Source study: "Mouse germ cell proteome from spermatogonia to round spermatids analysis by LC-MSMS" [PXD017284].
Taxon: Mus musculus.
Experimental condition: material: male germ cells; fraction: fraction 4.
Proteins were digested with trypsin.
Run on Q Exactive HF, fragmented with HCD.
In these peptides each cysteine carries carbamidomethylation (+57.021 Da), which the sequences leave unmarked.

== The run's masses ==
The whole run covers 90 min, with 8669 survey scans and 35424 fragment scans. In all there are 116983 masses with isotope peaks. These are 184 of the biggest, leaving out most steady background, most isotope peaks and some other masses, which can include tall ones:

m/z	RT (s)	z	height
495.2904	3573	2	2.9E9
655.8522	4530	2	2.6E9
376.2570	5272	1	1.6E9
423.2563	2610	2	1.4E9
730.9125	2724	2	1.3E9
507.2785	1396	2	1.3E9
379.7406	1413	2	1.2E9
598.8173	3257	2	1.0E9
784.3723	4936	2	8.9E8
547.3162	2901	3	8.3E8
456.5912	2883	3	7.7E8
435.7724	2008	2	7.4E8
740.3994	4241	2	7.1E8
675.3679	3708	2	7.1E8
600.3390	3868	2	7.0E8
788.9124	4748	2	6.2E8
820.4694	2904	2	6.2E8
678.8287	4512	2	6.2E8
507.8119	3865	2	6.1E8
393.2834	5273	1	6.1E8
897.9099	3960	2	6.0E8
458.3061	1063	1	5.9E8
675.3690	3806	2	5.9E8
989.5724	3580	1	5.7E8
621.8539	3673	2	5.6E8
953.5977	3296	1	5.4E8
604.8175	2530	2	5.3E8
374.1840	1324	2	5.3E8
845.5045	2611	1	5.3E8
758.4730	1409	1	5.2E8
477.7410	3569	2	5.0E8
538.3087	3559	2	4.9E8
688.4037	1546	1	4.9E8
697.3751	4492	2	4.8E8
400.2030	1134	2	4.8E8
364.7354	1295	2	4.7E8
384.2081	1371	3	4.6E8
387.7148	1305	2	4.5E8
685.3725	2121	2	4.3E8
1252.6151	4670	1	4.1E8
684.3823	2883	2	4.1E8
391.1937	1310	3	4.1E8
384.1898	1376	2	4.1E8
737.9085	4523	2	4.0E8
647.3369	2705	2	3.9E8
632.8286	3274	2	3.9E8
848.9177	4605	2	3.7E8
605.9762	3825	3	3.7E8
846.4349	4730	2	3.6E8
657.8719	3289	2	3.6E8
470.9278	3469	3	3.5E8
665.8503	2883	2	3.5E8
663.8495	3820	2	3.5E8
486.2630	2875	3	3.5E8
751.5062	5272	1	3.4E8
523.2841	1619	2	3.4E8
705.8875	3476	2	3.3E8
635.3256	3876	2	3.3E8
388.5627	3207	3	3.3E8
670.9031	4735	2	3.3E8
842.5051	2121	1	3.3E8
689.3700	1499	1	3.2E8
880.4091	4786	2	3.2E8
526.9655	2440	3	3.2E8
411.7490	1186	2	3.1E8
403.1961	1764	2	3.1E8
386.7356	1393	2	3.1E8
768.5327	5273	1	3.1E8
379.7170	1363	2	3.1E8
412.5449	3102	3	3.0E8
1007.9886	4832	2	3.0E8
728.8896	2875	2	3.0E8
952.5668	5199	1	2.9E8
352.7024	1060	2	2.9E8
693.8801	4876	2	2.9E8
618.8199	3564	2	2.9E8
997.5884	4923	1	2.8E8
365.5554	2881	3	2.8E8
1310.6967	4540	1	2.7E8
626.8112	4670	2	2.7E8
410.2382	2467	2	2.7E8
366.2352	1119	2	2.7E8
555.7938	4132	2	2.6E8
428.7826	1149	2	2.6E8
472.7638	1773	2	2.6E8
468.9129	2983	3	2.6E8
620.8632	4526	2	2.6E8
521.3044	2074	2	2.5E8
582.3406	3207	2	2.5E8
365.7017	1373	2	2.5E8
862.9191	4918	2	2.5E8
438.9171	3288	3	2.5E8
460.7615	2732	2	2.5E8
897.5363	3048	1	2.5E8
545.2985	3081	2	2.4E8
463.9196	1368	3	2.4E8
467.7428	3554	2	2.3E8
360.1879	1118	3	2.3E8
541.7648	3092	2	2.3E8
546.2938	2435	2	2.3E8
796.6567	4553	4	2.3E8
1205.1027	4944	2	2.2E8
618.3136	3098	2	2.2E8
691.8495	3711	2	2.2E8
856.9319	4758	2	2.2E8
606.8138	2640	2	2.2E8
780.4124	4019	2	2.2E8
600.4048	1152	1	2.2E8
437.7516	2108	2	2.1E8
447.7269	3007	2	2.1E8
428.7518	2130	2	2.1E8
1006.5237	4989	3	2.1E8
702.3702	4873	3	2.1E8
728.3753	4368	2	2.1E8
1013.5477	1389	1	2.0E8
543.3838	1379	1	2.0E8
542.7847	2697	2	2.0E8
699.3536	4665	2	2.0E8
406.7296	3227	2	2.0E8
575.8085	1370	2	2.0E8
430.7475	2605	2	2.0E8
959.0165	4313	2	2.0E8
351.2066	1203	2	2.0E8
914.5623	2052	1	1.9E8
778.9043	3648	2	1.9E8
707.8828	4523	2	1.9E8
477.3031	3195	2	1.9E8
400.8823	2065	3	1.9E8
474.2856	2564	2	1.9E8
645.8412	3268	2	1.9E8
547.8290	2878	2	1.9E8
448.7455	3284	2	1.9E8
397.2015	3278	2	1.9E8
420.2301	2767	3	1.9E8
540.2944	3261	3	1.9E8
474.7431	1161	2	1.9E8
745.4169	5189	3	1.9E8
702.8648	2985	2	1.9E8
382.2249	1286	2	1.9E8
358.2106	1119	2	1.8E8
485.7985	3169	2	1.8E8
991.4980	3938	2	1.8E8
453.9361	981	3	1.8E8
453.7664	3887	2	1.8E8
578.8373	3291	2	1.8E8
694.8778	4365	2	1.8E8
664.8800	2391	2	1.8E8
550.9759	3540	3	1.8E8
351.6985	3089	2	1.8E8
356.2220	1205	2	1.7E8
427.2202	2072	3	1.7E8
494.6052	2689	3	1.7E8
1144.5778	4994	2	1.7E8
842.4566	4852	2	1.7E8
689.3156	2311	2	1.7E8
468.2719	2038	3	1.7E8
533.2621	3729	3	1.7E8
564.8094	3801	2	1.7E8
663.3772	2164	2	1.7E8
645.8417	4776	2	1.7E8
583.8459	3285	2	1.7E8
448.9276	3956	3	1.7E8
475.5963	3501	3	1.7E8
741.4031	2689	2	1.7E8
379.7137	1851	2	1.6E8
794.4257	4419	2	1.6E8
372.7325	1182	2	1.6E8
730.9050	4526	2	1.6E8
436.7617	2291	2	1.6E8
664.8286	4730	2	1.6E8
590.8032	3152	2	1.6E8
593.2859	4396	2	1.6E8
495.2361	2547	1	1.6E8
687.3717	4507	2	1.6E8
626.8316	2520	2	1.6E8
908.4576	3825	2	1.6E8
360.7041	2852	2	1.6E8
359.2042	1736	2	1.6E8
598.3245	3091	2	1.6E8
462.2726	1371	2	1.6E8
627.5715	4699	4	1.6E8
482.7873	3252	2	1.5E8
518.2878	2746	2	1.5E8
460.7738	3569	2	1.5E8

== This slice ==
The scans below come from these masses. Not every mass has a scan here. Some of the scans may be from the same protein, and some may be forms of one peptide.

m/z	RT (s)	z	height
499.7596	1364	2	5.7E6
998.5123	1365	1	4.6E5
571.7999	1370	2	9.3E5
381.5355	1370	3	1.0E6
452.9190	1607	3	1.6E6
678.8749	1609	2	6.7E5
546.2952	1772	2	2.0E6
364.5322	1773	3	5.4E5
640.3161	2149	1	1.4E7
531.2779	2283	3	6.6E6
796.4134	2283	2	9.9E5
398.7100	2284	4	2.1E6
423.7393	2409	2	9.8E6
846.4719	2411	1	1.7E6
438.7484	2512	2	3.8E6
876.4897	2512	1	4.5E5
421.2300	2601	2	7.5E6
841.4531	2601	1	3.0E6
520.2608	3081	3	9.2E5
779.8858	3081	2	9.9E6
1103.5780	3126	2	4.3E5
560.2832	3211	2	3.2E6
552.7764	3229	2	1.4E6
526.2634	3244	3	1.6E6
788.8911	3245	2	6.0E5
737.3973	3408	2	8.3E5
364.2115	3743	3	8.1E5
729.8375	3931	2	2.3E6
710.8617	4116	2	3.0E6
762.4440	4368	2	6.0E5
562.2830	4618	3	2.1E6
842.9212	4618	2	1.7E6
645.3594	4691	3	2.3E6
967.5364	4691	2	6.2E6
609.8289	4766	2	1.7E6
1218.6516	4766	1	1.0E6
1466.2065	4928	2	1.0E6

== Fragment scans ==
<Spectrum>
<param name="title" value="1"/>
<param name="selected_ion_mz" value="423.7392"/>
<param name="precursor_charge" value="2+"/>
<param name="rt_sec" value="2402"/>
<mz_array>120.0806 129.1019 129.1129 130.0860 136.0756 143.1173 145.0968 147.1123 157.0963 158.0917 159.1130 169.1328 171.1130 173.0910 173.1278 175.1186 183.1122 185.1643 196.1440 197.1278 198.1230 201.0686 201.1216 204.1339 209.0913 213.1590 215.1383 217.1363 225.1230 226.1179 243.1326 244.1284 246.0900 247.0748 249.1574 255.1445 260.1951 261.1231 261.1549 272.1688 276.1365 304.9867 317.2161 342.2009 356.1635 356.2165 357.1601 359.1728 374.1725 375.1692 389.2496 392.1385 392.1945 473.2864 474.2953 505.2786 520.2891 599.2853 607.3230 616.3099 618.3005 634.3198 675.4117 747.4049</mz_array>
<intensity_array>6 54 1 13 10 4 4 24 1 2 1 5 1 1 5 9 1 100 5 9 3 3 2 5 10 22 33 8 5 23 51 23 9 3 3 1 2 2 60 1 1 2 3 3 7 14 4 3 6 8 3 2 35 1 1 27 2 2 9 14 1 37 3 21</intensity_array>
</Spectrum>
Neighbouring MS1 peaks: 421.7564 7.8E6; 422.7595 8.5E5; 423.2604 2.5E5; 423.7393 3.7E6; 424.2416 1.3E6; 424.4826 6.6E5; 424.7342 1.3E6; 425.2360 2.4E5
Annotation: {"129.1019": "y1-H2O+", "130.0860": "y1-NH3+", "147.1123": "y1+", "185.1643": "a2+", "213.1590": "b2+", "215.1383": "int. LE-CO", "225.1230": "int. LE-H2O", "243.1326": "int. LE", "244.1284": "y2-NH3+", "246.0900": "int. MN", "261.1549": "y2+", "342.2009": "b3+", "356.1635": "int. ELM-H2O", "356.2165": "int. LEL", "359.1728": "int. LMN", "374.1725": "int. ELM", "375.1692": "y3-NH3+", "392.1945": "y3+", "505.2786": "y4+", "616.3099": "y5-H2O+", "634.3198": "y5+", "747.4049": "y6+"}
Call: VLELMNK 0.99
From: Nuclear pore complex protein Nup93 (Nup93, Q8BJ71)

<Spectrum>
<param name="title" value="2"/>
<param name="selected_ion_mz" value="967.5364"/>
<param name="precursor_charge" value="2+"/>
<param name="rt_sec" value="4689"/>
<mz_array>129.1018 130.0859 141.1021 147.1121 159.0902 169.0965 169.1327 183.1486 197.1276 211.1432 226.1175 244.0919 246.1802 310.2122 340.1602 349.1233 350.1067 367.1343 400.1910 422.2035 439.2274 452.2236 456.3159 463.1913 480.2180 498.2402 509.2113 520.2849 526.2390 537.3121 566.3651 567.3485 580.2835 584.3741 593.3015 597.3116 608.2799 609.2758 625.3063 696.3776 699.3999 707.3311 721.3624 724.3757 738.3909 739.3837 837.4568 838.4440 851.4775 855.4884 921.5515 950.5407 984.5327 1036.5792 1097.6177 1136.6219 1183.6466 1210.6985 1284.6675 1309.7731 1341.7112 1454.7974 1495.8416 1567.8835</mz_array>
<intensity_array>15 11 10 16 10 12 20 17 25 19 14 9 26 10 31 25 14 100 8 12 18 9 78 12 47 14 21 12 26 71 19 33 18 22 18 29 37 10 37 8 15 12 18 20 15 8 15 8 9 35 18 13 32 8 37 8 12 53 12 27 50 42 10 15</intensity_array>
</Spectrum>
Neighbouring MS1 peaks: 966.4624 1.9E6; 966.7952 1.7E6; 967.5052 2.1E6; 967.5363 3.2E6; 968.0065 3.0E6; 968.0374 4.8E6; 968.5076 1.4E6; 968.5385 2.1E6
Annotation: {"129.1018": "y1-H2O+", "130.0859": "y1-NH3+", "141.1021": "int. PA-CO", "147.1121": "y1+", "159.0902": "immonium W", "169.0965": "int. PA", "169.1327": "a2+", "183.1486": "int. PI-CO", "197.1276": "b2+", "211.1432": "int. PI", "226.1175": "int. QP", "244.0919": "int. DQ", "246.1802": "y2+", "310.2122": "int. PIV", "340.1602": "int. PAGN", "422.2035": "b5-NH3+", "439.2274": "b5+", "456.3159": "y4+", "526.2390": "int. PAGNW", "567.3485": "y5-NH3+", "584.3741": "y5+", "597.3116": "a6+", "608.2799": "b6-NH3+", "625.3063": "b6+", "696.3776": "a7+", "699.3999": "y6+", "724.3757": "b7+", "837.4568": "b8+", "855.4884": "y8+", "950.5407": "b9+", "984.5327": "y9+", "1097.6177": "y10+", "1210.6985": "y11+", "1309.7731": "y12+", "1495.8416": "y13+"}
Call: VPAGNWVLIEGVDQPIVK 0.99
From: 116 kDa U5 small nuclear ribonucleoprotein component (Eftud2, O08810)
Likely interfering peptide: DNHLLGTFDLTGIPPAPR, charge 2, m/z 967.50; its peaks: b3+ 367.1343, b4+ 480.2180, y5+ 537.3121, b5+ 593.3015, y9+ 921.5515, y10+ 1036.5792, y11+ 1183.6466, y13+ 1341.7112, y14+ 1454.7974, y15+ 1567.8835

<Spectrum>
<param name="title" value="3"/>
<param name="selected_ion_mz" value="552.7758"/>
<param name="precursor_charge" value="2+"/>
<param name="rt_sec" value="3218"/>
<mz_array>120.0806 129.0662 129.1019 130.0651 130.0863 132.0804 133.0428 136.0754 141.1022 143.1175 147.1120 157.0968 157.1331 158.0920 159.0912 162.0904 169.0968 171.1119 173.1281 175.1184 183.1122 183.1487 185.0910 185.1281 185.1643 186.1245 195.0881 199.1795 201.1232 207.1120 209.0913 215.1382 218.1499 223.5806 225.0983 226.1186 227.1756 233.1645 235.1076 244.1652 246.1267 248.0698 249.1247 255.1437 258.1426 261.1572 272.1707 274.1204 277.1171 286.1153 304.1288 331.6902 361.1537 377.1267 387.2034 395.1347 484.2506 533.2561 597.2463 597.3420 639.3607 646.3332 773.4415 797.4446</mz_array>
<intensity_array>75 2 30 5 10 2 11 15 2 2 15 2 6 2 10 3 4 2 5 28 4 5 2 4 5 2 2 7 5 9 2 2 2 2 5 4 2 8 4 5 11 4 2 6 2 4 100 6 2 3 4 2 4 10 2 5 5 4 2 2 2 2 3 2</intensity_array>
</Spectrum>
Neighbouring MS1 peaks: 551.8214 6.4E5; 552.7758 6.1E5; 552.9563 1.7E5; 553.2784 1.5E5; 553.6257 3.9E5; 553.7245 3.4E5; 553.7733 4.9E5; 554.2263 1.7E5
Annotation: {"120.0806": "immonium F", "133.0428": "immonium C(cam)", "158.0920": "y1-NH3+", "175.1184": "y1+", "199.1795": "int. LL-CO", "207.1120": "a2+", "227.1756": "int. LL", "235.1076": "b2+", "246.1267": "int. CL-CO", "248.0698": "int. SC", "255.1437": "y2-NH3+", "272.1707": "y2+", "274.1204": "int. CL", "361.1537": "int. SCL", "377.1267": "b3-H2O+", "387.2034": "y3+", "395.1347": "b3+", "484.2506": "y4+", "597.3420": "y5+"}
Call: FSCLLPDPR 0.99
From: Golgi-specific brefeldin A-resistance guanine nucleotide exchange factor 1 (Gbf1, Q6DFZ1)

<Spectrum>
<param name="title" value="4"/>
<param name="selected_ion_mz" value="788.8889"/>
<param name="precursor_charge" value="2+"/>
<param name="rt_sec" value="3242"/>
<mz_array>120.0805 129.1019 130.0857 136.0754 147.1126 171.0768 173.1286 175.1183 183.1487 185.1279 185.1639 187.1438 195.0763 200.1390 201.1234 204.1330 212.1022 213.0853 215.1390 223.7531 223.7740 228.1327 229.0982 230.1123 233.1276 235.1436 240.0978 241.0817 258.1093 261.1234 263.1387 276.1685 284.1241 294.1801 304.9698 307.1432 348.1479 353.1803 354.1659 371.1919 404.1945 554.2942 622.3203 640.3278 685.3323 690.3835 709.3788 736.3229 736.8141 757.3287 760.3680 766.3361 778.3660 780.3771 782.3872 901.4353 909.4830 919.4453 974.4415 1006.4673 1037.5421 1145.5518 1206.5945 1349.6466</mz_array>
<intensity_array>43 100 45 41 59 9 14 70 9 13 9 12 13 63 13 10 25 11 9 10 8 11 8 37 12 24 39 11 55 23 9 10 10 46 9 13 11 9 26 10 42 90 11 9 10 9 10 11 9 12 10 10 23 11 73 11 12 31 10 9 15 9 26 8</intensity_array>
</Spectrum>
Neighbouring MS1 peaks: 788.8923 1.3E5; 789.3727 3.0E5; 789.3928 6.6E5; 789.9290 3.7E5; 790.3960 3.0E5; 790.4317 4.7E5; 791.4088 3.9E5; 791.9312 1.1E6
Annotation: {"120.0805": "immonium F", "129.1019": "y1-H2O+", "130.0857": "y1-NH3+", "136.0754": "immonium Y", "147.1126": "y1+", "173.1286": "int. IS-CO", "201.1234": "int. IS", "229.0982": "int. PM", "230.1123": "a2+", "233.1276": "int. PY-CO", "240.0978": "b2-H2O+", "241.0817": "b2-NH3+", "258.1093": "b2+", "261.1234": "int. PY", "276.1685": "y2-H2O+", "294.1801": "y2+", "353.1803": "b3-H2O+", "354.1659": "b3-NH3+", "371.1919": "b3+", "554.2942": "y4+", "640.3278": "b6-H2O+", "685.3323": "y5+", "778.3660": "b7-NH3+", "780.3771": "precursor-NH3++", "782.3872": "y6+", "919.4453": "y7+", "1006.4673": "b9-NH3+", "1206.5945": "y10+"}
Call: QEISSIHPMPYFK 0.99
From: Nucleolus and neural progenitor protein (Nepro, Q8R2U2)

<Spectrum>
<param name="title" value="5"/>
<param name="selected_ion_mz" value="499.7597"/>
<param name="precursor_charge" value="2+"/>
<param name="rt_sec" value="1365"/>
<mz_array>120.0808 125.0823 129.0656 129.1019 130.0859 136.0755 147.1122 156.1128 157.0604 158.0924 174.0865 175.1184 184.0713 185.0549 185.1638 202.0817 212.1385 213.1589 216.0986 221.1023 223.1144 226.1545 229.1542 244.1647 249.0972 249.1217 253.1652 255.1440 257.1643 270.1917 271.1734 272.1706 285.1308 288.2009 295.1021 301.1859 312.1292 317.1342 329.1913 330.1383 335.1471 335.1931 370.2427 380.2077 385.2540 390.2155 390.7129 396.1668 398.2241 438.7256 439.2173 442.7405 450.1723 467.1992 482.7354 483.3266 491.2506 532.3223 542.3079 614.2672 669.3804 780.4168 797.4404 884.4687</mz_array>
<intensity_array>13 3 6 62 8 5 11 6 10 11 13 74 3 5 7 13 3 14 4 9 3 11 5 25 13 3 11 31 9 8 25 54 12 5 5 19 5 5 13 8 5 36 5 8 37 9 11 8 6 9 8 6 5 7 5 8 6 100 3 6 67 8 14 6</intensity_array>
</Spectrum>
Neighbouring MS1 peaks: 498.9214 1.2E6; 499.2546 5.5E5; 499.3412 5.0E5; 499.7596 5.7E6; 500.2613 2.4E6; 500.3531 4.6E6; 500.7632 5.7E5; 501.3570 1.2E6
Annotation: {"120.0808": "immonium F", "158.0924": "y1-NH3+", "174.0865": "a2+", "175.1184": "y1+", "184.0713": "b2-H2O+", "185.0549": "b2-NH3+", "202.0817": "b2+", "216.0986": "int. SQ", "255.1440": "y2-NH3+", "272.1706": "y2+", "312.1292": "b3-H2O+", "330.1383": "b3+", "335.1931": "y5++", "385.2540": "y3+", "390.7129": "y6-NH3++", "442.7405": "y7++", "450.1723": "b4-NH3+", "467.1992": "b4+", "491.2506": "precursor-NH3++", "532.3223": "y4+", "614.2672": "b5+", "669.3804": "y5+", "780.4168": "y6-NH3+", "797.4404": "y6+", "884.4687": "y7+"}
Call: NSQHFLPR 0.99
From: DNA replication complex GINS protein PSF1 (Gins1, Q9CZ15)

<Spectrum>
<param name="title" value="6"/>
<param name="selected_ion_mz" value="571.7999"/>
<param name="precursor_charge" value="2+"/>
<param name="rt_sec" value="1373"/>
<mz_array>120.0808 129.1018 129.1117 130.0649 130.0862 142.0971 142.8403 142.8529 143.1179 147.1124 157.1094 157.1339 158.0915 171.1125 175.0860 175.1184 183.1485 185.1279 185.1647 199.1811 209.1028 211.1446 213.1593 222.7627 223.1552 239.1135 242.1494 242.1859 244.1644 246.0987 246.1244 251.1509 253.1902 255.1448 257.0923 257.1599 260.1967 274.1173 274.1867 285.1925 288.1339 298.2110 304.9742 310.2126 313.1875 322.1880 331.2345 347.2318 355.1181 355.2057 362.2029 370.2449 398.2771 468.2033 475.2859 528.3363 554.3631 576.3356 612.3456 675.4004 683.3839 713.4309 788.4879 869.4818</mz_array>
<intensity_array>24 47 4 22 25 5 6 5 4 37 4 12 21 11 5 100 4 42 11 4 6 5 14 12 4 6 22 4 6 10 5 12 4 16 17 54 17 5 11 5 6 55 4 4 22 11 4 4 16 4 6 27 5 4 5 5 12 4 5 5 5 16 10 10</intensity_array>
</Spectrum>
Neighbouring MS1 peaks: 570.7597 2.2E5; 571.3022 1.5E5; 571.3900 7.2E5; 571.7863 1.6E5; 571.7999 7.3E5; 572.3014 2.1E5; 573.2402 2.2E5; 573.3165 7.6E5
Annotation: {"129.1018": "y1-H2O+", "130.0862": "y1-NH3+", "147.1124": "y1+", "242.1859": "y2-H2O+", "260.1967": "y2+", "347.2318": "y3+", "355.1181": "b3+", "468.2033": "b4+", "475.2859": "y4+", "576.3356": "y5+", "675.4004": "y6+", "788.4879": "y7+"}
Call: GCHLVTQSLK 0.90
From: Nucleolus and neural progenitor protein (Nepro, Q8R2U2)

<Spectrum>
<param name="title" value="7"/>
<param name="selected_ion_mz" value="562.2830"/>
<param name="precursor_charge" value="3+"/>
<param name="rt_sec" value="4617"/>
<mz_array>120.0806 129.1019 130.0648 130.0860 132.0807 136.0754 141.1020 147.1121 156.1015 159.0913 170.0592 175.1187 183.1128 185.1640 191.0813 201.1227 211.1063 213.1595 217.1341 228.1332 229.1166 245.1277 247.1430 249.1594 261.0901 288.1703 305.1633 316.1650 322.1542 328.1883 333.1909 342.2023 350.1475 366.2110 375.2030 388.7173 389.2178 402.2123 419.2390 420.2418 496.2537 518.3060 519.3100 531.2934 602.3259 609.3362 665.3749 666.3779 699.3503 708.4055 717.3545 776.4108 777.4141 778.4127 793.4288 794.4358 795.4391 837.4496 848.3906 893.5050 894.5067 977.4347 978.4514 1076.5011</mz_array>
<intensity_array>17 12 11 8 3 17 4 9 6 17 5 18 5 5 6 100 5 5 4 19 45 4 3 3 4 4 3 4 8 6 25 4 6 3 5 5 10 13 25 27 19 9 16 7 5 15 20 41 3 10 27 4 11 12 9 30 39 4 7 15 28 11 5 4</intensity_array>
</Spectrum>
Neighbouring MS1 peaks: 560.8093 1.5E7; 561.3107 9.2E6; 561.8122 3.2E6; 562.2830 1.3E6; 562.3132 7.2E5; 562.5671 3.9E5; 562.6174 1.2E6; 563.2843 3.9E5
Annotation: {"120.0806": "immonium F", "129.1019": "y1-H2O+", "130.0860": "y1-NH3+", "136.0754": "immonium Y", "147.1121": "y1+", "159.0913": "immonium W", "316.1650": "y2-NH3+", "333.1909": "y2+", "342.2023": "int. EVL", "366.2110": "b4-H2O+", "496.2537": "y3+", "531.2934": "b5+", "602.3259": "b6+", "609.3362": "y4+", "708.4055": "y5+", "717.3545": "b7+", "837.4496": "y6+", "848.3906": "b8+", "977.4347": "b9+", "1076.5011": "b10+"}
Call: KGPTFADMEVLYWK 0.99
From: Condensin-2 complex subunit H2 (Ncaph2, Q8BSP2)
Likely interfering peptide: DIVQFVPFR, charge 2, m/z 560.81; its peaks: y1+ 175.1187, b2+ 229.1166, b3+ 328.1883, y3+ 419.2390, y4+ 518.3060, y5+ 665.3749, y6+ 793.4288

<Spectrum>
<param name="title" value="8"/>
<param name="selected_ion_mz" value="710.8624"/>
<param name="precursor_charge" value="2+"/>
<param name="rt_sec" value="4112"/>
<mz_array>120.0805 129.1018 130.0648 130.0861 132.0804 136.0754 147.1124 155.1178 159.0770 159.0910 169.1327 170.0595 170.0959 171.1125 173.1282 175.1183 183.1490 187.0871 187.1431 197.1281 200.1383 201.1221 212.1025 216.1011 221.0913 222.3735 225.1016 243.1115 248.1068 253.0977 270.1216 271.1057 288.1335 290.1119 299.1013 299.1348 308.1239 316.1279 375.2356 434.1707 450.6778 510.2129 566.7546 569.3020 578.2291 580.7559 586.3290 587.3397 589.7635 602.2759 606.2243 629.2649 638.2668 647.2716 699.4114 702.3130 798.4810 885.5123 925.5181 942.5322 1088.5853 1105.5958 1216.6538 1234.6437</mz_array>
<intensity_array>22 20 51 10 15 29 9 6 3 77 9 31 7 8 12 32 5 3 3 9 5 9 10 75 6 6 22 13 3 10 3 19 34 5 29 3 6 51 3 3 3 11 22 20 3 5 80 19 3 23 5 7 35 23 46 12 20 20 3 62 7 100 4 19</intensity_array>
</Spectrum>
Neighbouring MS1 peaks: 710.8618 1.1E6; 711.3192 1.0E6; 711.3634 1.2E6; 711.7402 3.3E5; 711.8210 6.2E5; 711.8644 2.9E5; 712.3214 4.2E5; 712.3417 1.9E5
Annotation: {"136.0754": "immonium Y", "159.0910": "immonium W", "173.1282": "int. SL-CO", "175.1183": "y1+", "201.1221": "int. SL", "212.1025": "int. PN", "221.0913": "int. YG", "288.1335": "a2+", "290.1119": "int. YGS-H2O", "299.1348": "int. PNS", "308.1239": "int. YGS", "316.1279": "b2+", "375.2356": "y3+", "569.3020": "y5-NH3+", "586.3290": "y5+", "699.4114": "y6+", "798.4810": "y7+", "885.5123": "y8+", "942.5322": "y9+", "1105.5958": "y10+", "1234.6437": "y11+"}
Call: WEYGSVLPNSLR 0.99
From: DNA replication complex GINS protein PSF1 (Gins1, Q9CZ15)

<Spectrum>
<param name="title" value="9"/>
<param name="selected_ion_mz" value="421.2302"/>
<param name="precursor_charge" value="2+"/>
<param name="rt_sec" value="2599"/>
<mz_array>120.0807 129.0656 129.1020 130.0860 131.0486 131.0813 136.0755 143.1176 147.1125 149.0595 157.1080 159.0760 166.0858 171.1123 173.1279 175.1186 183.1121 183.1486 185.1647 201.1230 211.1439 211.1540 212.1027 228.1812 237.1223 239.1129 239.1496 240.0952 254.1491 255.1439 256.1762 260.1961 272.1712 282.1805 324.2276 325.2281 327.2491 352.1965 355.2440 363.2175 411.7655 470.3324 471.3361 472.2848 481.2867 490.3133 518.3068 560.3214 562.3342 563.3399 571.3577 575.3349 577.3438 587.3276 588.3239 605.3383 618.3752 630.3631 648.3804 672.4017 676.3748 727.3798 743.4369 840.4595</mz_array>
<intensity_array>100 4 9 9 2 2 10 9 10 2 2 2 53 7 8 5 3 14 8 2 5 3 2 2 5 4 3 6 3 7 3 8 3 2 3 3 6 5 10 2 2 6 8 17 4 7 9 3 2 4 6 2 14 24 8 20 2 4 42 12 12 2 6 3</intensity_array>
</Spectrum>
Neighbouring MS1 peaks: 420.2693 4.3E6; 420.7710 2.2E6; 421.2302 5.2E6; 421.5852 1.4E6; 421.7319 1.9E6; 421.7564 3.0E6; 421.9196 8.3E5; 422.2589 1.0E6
Annotation: {"120.0807": "immonium F", "131.0813": "int. SA-CO", "136.0755": "immonium Y", "159.0760": "int. SA", "166.0858": "y1+", "228.1812": "a2+", "237.1223": "y2+", "239.1496": "b2-NH3+", "256.1762": "b2+", "327.2491": "a3+", "355.2440": "b3+", "490.3133": "a4+", "518.3068": "b4+", "577.3438": "a5+", "587.3276": "b5-H2O+", "605.3383": "b5+", "648.3804": "a6+", "676.3748": "b6+"}
Call: RVVYSAF 0.95
From: 116 kDa U5 small nuclear ribonucleoprotein component (Eftud2, O08810)

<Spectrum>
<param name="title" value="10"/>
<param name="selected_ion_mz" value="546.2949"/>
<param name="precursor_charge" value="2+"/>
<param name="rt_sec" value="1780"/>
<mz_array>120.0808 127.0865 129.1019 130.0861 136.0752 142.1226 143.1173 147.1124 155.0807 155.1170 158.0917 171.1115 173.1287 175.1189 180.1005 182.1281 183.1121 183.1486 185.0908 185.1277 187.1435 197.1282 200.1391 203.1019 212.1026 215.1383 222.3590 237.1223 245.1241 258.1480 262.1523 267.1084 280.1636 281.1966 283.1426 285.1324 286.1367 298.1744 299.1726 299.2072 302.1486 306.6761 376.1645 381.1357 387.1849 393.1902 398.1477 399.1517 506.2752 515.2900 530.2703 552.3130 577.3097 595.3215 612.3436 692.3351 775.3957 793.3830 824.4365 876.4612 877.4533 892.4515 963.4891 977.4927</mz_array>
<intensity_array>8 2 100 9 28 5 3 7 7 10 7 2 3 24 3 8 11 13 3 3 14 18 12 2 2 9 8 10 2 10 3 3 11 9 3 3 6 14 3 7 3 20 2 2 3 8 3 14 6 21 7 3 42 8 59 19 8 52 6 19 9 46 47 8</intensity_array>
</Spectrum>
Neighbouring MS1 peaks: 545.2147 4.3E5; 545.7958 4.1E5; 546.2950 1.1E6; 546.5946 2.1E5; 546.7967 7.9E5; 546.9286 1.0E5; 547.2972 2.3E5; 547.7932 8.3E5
Annotation: {"143.1173": "int. AV-CO", "158.0917": "y1-NH3+", "171.1115": "int. AV", "175.1189": "y1+", "182.1281": "b2-H2O+", "183.1121": "b2-NH3+", "185.1277": "int. AI", "200.1391": "b2+", "245.1241": "y2-NH3+", "258.1480": "b5++", "262.1523": "y2+", "281.1966": "b3-H2O+", "299.2072": "b3+", "376.1645": "y3-NH3+", "387.1849": "int. AVTD", "393.1902": "y3+", "506.2752": "y4+", "515.2900": "b5+", "577.3097": "y5+", "692.3351": "y6+", "793.3830": "y7+", "892.4515": "y8+", "963.4891": "y9+"}
Call: KAVTDAIMSR 0.99
From: E3 ubiquitin-protein ligase synoviolin (Syvn1, Q9DBY1)

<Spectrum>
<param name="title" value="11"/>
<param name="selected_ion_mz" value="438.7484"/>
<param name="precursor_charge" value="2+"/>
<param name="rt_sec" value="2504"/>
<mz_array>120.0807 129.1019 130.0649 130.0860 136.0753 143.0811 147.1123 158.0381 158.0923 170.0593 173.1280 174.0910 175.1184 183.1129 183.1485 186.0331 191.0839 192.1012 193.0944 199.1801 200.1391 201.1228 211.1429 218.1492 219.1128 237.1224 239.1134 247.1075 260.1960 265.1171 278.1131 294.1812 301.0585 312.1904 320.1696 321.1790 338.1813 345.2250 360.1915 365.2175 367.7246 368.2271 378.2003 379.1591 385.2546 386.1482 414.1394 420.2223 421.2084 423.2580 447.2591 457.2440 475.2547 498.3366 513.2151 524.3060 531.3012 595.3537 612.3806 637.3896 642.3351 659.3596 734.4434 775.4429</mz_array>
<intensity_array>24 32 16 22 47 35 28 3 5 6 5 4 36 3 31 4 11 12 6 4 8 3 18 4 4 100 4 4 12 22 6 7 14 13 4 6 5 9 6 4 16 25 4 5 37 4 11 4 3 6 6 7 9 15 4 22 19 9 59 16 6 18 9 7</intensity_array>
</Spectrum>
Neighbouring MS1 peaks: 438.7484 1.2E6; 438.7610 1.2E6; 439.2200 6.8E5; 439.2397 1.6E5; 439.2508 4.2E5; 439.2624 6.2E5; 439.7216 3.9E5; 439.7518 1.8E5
Annotation: {"136.0753": "immonium Y", "158.0923": "y1-NH3+", "175.1184": "y1+", "183.1485": "int. IP-CO", "211.1429": "int. IP", "237.1224": "a2+", "247.1075": "b2-H2O+", "265.1171": "b2+", "278.1131": "int. YN", "368.2271": "y3-NH3+", "379.1591": "b3+", "385.2546": "y3+", "498.3366": "y4+", "595.3537": "y5-NH3+", "612.3806": "y5+", "775.4429": "y6+"}
Call: TYNIPIR 0.99
From: Ubiquitin-conjugating enzyme E2 variant 3 (Uevld, Q3U1V6)
Likely interfering peptide: AAPLTYIK, charge 2, m/z 438.76; its peaks: b2+ 143.0811, y1+ 147.1123, y2+ 260.1960, y3+ 423.2580, y4+ 524.3060, y5+ 637.3896, y6+ 734.4434

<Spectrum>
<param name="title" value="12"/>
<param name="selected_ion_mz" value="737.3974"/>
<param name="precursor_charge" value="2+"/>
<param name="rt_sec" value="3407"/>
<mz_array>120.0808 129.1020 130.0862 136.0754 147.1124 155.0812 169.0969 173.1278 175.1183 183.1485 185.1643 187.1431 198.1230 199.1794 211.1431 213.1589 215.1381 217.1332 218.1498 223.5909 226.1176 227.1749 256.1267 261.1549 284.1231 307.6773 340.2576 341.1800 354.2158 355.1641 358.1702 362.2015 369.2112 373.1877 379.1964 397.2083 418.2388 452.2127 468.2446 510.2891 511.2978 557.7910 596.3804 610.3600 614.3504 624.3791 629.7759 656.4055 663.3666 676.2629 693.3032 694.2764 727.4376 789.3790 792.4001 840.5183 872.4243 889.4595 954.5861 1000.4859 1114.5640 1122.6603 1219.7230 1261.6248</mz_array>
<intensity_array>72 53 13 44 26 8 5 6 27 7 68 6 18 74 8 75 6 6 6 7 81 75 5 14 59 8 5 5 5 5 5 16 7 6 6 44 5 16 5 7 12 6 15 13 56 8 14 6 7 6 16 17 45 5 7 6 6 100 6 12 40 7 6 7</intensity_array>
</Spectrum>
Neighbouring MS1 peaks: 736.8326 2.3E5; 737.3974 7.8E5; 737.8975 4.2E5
Annotation: {"120.0808": "immonium F", "129.1020": "y1-H2O+", "130.0862": "y1-NH3+", "147.1124": "y1+", "185.1643": "a2+", "213.1589": "b2+", "261.1549": "y2+", "362.2015": "y3+", "373.1877": "int. FPQ", "452.2127": "int. PQPE", "557.7910": "y10++", "663.3666": "y6+", "792.4001": "y7+", "872.4243": "y8-NH3+", "889.4595": "y8+", "1000.4859": "y9-NH3+", "1114.5640": "y10+", "1261.6248": "y11+"}
Call: IVFPQPESTLTNK 0.99
From: PHD finger protein 20-like protein 1 (Phf20l1, Q8CCJ9)

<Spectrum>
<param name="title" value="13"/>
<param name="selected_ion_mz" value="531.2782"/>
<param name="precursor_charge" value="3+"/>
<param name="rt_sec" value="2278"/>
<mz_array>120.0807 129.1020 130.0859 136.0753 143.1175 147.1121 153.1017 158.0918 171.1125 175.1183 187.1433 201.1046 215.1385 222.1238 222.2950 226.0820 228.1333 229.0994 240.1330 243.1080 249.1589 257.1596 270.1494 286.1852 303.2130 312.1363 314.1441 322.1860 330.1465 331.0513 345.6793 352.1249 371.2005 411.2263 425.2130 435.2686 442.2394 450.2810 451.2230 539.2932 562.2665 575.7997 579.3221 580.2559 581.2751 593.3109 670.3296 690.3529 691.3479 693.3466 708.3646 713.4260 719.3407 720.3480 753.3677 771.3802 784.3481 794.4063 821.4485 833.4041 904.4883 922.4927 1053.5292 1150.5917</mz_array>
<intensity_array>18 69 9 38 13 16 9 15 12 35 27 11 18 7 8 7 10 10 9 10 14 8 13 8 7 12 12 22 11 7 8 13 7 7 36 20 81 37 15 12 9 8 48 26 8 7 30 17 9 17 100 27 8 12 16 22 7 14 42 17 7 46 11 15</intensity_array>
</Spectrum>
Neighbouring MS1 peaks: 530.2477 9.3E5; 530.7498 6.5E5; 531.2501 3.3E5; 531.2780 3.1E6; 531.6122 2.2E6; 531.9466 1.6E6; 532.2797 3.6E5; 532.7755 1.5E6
Annotation: {"120.0807": "b2-H2O++", "129.1020": "y1-H2O+", "130.0859": "y1-NH3+", "147.1121": "y1+", "187.1433": "int. TL-CO", "201.1046": "int. PM-CO", "215.1385": "int. TL", "229.0994": "int. PM", "240.1330": "b2-NH3+", "243.1080": "int. QN", "257.1596": "b2+", "270.1494": "b5++", "286.1852": "y2-NH3+", "303.2130": "y2+", "312.1363": "int. PMT-H2O", "314.1441": "int. QNA", "330.1465": "int. PMT", "345.6793": "y5-H2O++", "371.2005": "b3+", "411.2263": "y6++", "425.2130": "b4-NH3+", "442.2394": "b4+", "450.2810": "y3+", "539.2932": "b5+", "575.7997": "y9++", "579.3221": "y4+", "670.3296": "b6+", "690.3529": "y5-H2O+", "708.3646": "y5+", "753.3677": "b7-H2O+", "771.3802": "b7+", "821.4485": "y6+", "904.4883": "y7-H2O+", "922.4927": "y7+", "1053.5292": "y8+", "1150.5917": "y9+"}
Call: KQNAPMTLEEFRK 0.99
From: Golgi-specific brefeldin A-resistance guanine nucleotide exchange factor 1 (Gbf1, Q6DFZ1)

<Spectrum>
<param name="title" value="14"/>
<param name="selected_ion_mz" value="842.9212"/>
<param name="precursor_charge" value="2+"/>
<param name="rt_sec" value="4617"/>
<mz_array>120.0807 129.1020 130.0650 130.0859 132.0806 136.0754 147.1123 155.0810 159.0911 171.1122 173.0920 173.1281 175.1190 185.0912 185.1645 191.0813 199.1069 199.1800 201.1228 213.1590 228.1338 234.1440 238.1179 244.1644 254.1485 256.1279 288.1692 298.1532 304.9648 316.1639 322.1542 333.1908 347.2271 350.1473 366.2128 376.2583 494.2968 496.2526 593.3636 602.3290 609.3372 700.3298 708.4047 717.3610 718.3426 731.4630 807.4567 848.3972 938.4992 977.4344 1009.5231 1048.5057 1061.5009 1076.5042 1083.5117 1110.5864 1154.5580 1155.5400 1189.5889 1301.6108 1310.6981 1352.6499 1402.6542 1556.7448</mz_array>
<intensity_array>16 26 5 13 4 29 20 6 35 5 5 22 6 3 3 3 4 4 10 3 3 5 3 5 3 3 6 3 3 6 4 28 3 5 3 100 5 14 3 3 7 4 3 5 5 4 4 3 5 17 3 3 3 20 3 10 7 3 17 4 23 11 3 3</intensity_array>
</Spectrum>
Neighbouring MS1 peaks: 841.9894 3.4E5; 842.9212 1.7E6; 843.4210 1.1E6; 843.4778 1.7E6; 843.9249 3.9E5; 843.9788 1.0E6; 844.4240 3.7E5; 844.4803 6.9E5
Same neutral mass as scan 7, in a different charge state and at about the same time. Recurring here: scan 7's b8+, b9+, b10+, y1+, y2+, y3+, y4+ and y5+.
Annotation: {"120.0807": "immonium F", "129.1020": "y1-H2O+", "130.0859": "y1-NH3+", "136.0754": "immonium Y", "147.1123": "y1+", "155.0810": "int. GP", "159.0911": "immonium W", "171.1122": "int. PT-CO", "185.1645": "int. VL-CO", "199.1069": "int. PT", "213.1590": "int. VL", "238.1179": "int. GPT-H2O", "256.1279": "int. GPT", "316.1639": "y2-NH3+", "322.1542": "int. YW-CO", "333.1908": "y2+", "350.1473": "int. YW", "366.2128": "b4-H2O+", "496.2526": "y3+", "602.3290": "b6+", "609.3372": "y4+", "700.3298": "b7-NH3+", "708.4047": "y5+", "717.3610": "b7+", "848.3972": "b8+", "977.4344": "b9+", "1048.5057": "a10+", "1076.5042": "b10+", "1083.5117": "y8+", "1154.5580": "y9+", "1189.5889": "b11+", "1301.6108": "y10+", "1352.6499": "b12+", "1402.6542": "y11+", "1556.7448": "y13+"}
Call: KGPTFADMEVLYWK 0.99
From: Condensin-2 complex subunit H2 (Ncaph2, Q8BSP2)

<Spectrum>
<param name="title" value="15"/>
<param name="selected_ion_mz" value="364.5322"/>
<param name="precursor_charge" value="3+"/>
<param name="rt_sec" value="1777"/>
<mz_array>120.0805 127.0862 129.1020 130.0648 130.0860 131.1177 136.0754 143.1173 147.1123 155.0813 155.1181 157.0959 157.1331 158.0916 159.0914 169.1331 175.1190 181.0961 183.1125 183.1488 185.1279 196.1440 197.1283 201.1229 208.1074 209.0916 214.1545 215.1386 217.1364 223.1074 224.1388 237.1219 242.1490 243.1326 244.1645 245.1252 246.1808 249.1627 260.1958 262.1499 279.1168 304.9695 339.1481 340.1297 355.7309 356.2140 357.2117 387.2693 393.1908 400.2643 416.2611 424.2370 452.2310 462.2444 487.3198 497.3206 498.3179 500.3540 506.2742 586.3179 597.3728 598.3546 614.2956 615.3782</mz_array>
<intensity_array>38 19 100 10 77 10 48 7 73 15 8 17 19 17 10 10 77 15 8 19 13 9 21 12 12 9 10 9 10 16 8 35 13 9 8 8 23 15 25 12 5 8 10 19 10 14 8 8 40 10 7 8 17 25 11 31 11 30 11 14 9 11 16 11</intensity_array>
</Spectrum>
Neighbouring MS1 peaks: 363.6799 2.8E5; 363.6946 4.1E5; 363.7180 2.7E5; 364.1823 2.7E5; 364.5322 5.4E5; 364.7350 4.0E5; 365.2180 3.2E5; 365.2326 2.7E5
Same neutral mass as scan 10, in a different charge state and at about the same time. The peaks in common include that scan's y1+, y2+, y3+ and y4+.
Annotation: {"158.0916": "y1-NH3+", "175.1190": "y1+", "183.1125": "b2-NH3+", "245.1252": "y2-NH3+", "262.1499": "y2+", "393.1908": "y3+", "506.2742": "y4+", "586.3179": "b6+"}
Call: KAVTDAIMSR 0.90
From: E3 ubiquitin-protein ligase synoviolin (Syvn1, Q9DBY1)

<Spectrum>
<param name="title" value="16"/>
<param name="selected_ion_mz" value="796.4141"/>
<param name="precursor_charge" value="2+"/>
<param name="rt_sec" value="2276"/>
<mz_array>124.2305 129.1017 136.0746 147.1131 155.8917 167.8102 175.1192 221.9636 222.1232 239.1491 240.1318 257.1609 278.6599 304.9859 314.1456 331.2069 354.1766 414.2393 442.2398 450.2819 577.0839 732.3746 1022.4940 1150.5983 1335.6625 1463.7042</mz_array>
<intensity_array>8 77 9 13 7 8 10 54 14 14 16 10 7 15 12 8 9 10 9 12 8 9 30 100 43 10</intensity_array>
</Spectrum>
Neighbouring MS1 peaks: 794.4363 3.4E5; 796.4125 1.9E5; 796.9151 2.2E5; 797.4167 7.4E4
The same neutral mass as scan 13, in a different charge state and at about the same time. The peaks in common include that scan's b2+, b4+, y1+, y3+ and y9+.
Annotation: {"129.1017": "y1-H2O+", "147.1131": "y1+", "239.1491": "b2-H2O+", "240.1318": "b2-NH3+", "257.1609": "b2+", "314.1456": "int. QNA", "354.1766": "b3-NH3+", "442.2398": "b4+", "450.2819": "y3+", "732.3746": "y12++", "1150.5983": "y9+", "1335.6625": "y11+", "1463.7042": "y12+"}
Call: KQNAPMTLEEFRK 0.90
From: Golgi-specific brefeldin A-resistance guanine nucleotide exchange factor 1 (Gbf1, Q6DFZ1)

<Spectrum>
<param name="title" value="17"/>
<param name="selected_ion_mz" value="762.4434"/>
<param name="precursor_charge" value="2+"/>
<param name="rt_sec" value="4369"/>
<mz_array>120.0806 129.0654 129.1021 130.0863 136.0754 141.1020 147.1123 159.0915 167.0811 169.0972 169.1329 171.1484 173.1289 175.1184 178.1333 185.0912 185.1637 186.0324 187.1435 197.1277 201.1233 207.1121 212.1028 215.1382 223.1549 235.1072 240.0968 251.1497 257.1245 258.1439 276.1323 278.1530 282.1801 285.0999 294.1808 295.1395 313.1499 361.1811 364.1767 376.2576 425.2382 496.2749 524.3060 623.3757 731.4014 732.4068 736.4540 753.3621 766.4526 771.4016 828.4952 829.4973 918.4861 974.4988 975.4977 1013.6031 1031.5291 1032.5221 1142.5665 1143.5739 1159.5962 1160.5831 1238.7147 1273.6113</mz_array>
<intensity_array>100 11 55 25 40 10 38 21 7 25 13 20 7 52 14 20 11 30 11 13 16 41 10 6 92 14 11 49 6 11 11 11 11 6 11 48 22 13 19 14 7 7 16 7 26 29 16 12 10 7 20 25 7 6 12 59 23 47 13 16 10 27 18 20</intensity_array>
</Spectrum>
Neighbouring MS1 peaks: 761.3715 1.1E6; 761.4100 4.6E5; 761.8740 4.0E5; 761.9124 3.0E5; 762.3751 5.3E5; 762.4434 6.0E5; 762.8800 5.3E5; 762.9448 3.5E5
Annotation: {"129.1021": "y1-H2O+", "130.0863": "y1-NH3+", "147.1123": "y1+", "171.1484": "a2+", "278.1530": "y2+", "918.4861": "b9-NH3+", "1013.6031": "y9+"}
Call: VVPSQPVVEVVLMK 0.60
From: Nucleolus and neural progenitor protein (Nepro, Q8R2U2), if the peptide is right

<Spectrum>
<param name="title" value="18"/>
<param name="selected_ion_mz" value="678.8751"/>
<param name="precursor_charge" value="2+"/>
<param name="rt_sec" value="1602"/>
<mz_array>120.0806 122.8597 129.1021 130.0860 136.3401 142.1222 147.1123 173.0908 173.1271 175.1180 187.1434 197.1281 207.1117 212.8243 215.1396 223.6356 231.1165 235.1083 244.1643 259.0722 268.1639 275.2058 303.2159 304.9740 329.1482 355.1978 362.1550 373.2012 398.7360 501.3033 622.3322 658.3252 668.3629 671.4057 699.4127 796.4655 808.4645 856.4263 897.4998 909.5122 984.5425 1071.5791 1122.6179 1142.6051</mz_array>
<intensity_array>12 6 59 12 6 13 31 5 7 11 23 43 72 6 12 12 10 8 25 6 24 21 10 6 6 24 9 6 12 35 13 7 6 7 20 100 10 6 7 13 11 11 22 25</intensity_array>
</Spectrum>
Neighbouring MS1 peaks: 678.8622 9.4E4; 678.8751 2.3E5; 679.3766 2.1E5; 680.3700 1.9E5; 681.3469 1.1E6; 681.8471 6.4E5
Annotation: {"129.1021": "y1-H2O+", "130.0860": "y1-NH3+", "147.1123": "y1+", "173.0908": "int. TA", "187.1434": "a2+", "197.1281": "b2-H2O+", "215.1396": "b2+", "268.1639": "b3-H2O+", "303.2159": "y2+", "355.1978": "b4-H2O+", "373.2012": "b4+", "398.7360": "y7++", "622.3322": "y12++", "699.4127": "y6+", "796.4655": "y7+", "897.4998": "y8+", "984.5425": "y9+", "1071.5791": "y10+", "1142.6051": "y11+"}
Call: LTASSTPPALDRK 0.99
From: Exportin-4 (Xpo4, Q9ESJ0)

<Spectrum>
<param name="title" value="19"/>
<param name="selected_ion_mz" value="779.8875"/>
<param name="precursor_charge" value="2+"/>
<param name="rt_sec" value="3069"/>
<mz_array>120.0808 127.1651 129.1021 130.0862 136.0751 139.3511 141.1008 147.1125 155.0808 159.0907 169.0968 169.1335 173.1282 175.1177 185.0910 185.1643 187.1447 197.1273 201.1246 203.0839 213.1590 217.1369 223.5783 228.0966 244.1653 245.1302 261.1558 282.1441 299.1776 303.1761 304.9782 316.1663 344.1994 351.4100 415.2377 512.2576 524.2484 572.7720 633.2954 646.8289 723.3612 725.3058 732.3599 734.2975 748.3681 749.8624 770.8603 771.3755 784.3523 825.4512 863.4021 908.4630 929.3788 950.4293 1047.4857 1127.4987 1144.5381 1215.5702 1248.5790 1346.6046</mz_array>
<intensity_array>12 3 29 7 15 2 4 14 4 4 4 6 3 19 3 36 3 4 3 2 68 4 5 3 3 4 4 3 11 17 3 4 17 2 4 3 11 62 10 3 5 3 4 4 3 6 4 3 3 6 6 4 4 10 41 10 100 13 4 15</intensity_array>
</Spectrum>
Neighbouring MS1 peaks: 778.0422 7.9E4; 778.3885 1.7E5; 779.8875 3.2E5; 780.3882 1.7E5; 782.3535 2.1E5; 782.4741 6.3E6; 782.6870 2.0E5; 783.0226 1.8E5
Annotation: {"141.1008": "int. AP-CO", "169.0968": "int. AP", "175.1177": "y1+", "185.0910": "int. PS", "185.1643": "a2+", "203.0839": "int. MA", "213.1590": "b2+", "217.1369": "int. LM-CO", "245.1302": "int. LM", "282.1441": "int. PPS", "303.1761": "y2+", "316.1663": "int. LMA", "344.1994": "b3+", "415.2377": "b4+", "524.2484": "y9++", "572.7720": "y10++", "633.2954": "y5+", "732.3599": "y6+", "771.3755": "precursor-NH3++", "863.4021": "y7+", "908.4630": "b9-H2O+", "950.4293": "y8+", "1047.4857": "y9+", "1127.4987": "y10-NH3+", "1144.5381": "y10+", "1215.5702": "y11+", "1346.6046": "y12+"}
Call: VLMAPPSMVSNEQR 0.99
From: Exportin-4 (Xpo4, Q9ESJ0)

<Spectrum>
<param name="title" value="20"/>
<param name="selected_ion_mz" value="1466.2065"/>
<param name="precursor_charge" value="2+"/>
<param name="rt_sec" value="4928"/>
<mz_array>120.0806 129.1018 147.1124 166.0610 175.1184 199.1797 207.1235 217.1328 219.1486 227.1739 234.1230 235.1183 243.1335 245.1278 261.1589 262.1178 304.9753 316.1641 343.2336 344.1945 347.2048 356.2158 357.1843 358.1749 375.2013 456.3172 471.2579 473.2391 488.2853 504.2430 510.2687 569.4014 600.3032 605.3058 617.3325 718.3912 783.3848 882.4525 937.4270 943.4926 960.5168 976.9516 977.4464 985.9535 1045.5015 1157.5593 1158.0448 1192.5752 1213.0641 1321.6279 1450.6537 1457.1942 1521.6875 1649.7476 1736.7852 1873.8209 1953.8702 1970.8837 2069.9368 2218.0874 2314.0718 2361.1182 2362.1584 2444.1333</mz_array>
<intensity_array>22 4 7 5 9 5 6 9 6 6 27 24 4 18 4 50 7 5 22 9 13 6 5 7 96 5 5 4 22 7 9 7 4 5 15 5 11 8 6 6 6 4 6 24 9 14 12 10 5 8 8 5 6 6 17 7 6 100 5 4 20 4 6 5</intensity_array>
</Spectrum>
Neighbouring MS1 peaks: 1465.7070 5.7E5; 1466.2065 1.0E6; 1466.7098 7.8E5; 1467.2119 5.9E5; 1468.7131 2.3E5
Annotation: {"120.0806": "immonium F", "175.1184": "y1+", "199.1797": "int. LI-CO", "207.1235": "int. PH-CO", "217.1328": "int. PF-CO", "227.1739": "int. LI", "234.1230": "a2+", "235.1183": "int. PH", "243.1335": "int. IE", "245.1278": "int. PF", "261.1589": "int. FL", "262.1178": "b2+", "344.1945": "int. PFV", "347.2048": "y3+", "356.2158": "int. LIE", "358.1749": "b3-NH3+", "375.2013": "b3+", "471.2579": "b4-NH3+", "473.2391": "int. EPFV", "488.2853": "b4+", "510.2687": "y4+", "600.3032": "b5-NH3+", "617.3325": "b5+", "783.3848": "y6+", "882.4525": "y7+", "937.4270": "y15++", "943.4926": "b8-NH3+", "960.5168": "b8+", "976.9516": "y16-H2O++", "977.4464": "y16-NH3++", "985.9535": "y16++", "1045.5015": "y8+", "1157.5593": "y19++", "1192.5752": "y9+", "1213.0641": "y20-H2O++", "1321.6279": "y10+", "1450.6537": "y11+", "1457.1942": "precursor-NH3++", "1521.6875": "y12+", "1649.7476": "y13+", "1736.7852": "y14+", "1873.8209": "y15+", "1953.8702": "y16-NH3+", "1970.8837": "y16+", "2069.9368": "y17+", "2314.0718": "y19+"}
Call: NFLIEPFVPHSQAEEFYVCIYATR picked at isotope +1 0.99
From: ATP-citrate synthase (Acly, Q91V92)

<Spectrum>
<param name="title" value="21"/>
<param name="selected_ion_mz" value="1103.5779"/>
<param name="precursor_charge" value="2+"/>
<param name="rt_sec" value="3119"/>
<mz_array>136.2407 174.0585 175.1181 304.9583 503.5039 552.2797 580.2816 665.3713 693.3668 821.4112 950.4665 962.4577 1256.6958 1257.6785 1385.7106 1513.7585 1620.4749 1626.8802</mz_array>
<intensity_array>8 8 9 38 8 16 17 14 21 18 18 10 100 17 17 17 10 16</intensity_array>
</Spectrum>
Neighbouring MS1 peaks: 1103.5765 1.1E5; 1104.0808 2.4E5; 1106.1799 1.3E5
Annotation: {"175.1181": "y1+", "580.2816": "b7+", "665.3713": "a8+", "693.3668": "b8+", "950.4665": "b10+", "1256.6958": "y12+", "1626.8802": "y15+"}
Call: GAVASGHLQEPGTSVQTALLNR 0.60
From: Aftiphilin (Aftph, Q80WT5), if the peptide is right

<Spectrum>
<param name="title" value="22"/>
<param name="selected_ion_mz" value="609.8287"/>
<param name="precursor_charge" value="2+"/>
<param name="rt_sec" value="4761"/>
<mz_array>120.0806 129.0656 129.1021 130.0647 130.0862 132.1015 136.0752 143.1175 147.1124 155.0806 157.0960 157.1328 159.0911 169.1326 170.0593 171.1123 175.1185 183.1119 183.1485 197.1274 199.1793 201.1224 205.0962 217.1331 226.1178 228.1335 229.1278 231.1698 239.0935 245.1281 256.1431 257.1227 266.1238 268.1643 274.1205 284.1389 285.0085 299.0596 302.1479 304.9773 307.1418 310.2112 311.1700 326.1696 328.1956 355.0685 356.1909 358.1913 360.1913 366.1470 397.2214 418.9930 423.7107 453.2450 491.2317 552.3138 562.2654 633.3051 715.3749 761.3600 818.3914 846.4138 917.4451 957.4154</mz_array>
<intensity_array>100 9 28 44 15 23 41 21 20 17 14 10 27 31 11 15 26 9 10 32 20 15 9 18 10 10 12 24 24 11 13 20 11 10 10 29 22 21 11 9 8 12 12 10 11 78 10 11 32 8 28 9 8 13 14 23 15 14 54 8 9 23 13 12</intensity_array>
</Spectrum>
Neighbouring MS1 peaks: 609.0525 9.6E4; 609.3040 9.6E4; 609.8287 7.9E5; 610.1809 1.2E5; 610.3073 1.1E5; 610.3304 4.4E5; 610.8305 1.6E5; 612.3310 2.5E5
Annotation: {"129.1021": "a2+", "132.1015": "y1+", "136.0752": "immonium Y", "157.0960": "b2+", "226.1178": "int. GAP", "228.1335": "b3+", "231.1698": "y2+", "257.1227": "int. GAGA", "268.1643": "int. APV", "274.1205": "int. MAA", "328.1956": "a5+", "356.1909": "b5+", "360.1913": "int. PVY", "366.1470": "int. YMA", "453.2450": "b6+", "491.2317": "int. PVYM", "552.3138": "b7+", "562.2654": "int. PVYMA", "633.3051": "int. PVYMAA", "715.3749": "b8+", "846.4138": "b9+", "917.4451": "b10+"}
Call: VGAGAPVYMAAVL 0.99
From: Histone H2A type 2-B (H2ac21, Q64522) (or a close relative)

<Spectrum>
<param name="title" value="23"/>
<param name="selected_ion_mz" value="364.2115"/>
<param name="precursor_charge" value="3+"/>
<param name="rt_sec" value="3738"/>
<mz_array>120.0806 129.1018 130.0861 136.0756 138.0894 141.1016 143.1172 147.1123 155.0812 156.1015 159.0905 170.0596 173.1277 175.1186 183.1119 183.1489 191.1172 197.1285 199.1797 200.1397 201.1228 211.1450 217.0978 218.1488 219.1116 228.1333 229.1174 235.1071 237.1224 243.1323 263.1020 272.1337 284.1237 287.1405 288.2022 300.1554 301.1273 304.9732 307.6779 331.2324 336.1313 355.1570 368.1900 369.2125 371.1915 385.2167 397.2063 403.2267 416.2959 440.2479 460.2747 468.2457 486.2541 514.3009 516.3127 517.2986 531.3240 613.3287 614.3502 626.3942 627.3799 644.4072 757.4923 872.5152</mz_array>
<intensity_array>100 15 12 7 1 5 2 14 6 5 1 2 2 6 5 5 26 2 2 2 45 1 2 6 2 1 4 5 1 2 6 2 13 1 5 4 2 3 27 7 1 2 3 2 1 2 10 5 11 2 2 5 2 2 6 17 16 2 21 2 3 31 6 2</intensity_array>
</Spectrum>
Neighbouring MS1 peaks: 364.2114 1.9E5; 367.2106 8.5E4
Annotation: {"120.0806": "immonium F", "129.1018": "y1-H2O+", "130.0861": "y1-NH3+", "147.1123": "y1+", "191.1172": "a2+", "200.1397": "y3-NH3++", "201.1228": "int. DI-CO", "219.1116": "b2+", "229.1174": "int. DI", "235.1071": "int. FD-CO", "263.1020": "int. FD", "272.1337": "int. DR", "385.2167": "int. IDR", "416.2959": "y3+", "514.3009": "y4-NH3+", "531.3240": "y4+", "626.3942": "y5-H2O+", "627.3799": "y5-NH3+", "644.4072": "y5+", "757.4923": "y6+", "872.5152": "y7+"}
Call: AFDIIDRLK 0.99
From: Nuclear pore complex protein Nup93 (Nup93, Q8BJ71)

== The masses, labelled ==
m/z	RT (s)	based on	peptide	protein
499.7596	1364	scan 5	NSQHFLPR	Gins1
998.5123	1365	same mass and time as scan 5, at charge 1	NSQHFLPR	Gins1
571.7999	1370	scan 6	GCHLVTQSLK	Nepro
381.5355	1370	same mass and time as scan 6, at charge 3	GCHLVTQSLK	Nepro
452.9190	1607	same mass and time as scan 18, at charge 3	LTASSTPPALDRK	Xpo4
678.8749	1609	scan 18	LTASSTPPALDRK	Xpo4
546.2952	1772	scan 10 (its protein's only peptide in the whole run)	KAVTDAIMSR	Syvn1 (rests on one peptide)
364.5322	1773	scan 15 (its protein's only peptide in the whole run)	KAVTDAIMSR	Syvn1 (rests on one peptide)
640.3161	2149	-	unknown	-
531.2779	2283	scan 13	KQNAPMTLEEFRK	Gbf1
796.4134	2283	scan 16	KQNAPMTLEEFRK	Gbf1
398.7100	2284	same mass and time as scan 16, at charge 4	KQNAPMTLEEFRK	Gbf1
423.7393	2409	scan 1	VLELMNK	Nup93
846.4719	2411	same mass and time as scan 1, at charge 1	VLELMNK	Nup93
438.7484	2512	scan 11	TYNIPIR	Uevld
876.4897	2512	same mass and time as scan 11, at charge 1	TYNIPIR	Uevld
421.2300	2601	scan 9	RVVYSAF	Eftud2
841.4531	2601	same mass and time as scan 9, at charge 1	RVVYSAF	Eftud2
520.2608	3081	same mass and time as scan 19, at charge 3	VLMAPPSMVSNEQR	Xpo4
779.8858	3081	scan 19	VLMAPPSMVSNEQR	Xpo4
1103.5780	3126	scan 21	GAVASGHLQEPGTSVQTALLNR (uncertain)	Aftph, if the peptide is right
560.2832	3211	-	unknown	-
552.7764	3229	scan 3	FSCLLPDPR	Gbf1
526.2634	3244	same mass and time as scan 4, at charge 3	QEISSIHPMPYFK	Nepro
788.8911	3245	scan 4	QEISSIHPMPYFK	Nepro
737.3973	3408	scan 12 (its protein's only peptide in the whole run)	IVFPQPESTLTNK	Phf20l1 (rests on one peptide)
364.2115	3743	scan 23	AFDIIDRLK	Nup93
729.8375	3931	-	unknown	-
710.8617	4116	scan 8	WEYGSVLPNSLR	Gins1
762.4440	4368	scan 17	VVPSQPVVEVVLMK (uncertain)	Nepro, if the peptide is right
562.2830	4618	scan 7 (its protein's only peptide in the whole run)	KGPTFADMEVLYWK	Ncaph2 (rests on one peptide)
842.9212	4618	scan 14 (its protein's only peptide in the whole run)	KGPTFADMEVLYWK	Ncaph2 (rests on one peptide)
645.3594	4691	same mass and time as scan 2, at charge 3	VPAGNWVLIEGVDQPIVK	Eftud2
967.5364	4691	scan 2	VPAGNWVLIEGVDQPIVK	Eftud2
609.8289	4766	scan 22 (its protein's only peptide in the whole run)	VGAGAPVYMAAVL	H2ac21 (or a close relative) (rests on one peptide)
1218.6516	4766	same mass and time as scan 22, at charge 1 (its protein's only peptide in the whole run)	VGAGAPVYMAAVL	H2ac21 (or a close relative) (rests on one peptide)
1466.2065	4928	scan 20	NFLIEPFVPHSQAEEFYVCIYATR picked at isotope +1	Acly

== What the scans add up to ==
- Scans 1 and 23: 2 peptides of Nuclear pore complex protein Nup93 (Nup93, Q8BJ71). These scans cover residues 638-644 and 710-718 of its 819 residues.
- Scans 2 and 9: 2 peptides of 116 kDa U5 small nuclear ribonucleoprotein component (Eftud2, O08810). These scans cover residues 543-560 and 813-819 of its 971 residues.
- Scans 3, 13 and 16: 2 peptides of Golgi-specific brefeldin A-resistance guanine nucleotide exchange factor 1 (Gbf1, Q6DFZ1). These scans cover residues 683-691 and 844-856 of its 1861 residues.
- Scans 4 and 6: 2 peptides of Nucleolus and neural progenitor protein (Nepro, Q8R2U2). These scans cover residues 45-54 and 206-218 of its 564 residues. Scan 17 may belong here too.
- Scans 5 and 8: 2 peptides of DNA replication complex GINS protein PSF1 (Gins1, Q9CZ15). These scans cover residues 92-103 and 172-179 of its 196 residues.
- Scans 18 and 19: 2 peptides of Exportin-4 (Xpo4, Q9ESJ0). These scans cover residues 21-34 and 1116-1128 of its 1151 residues.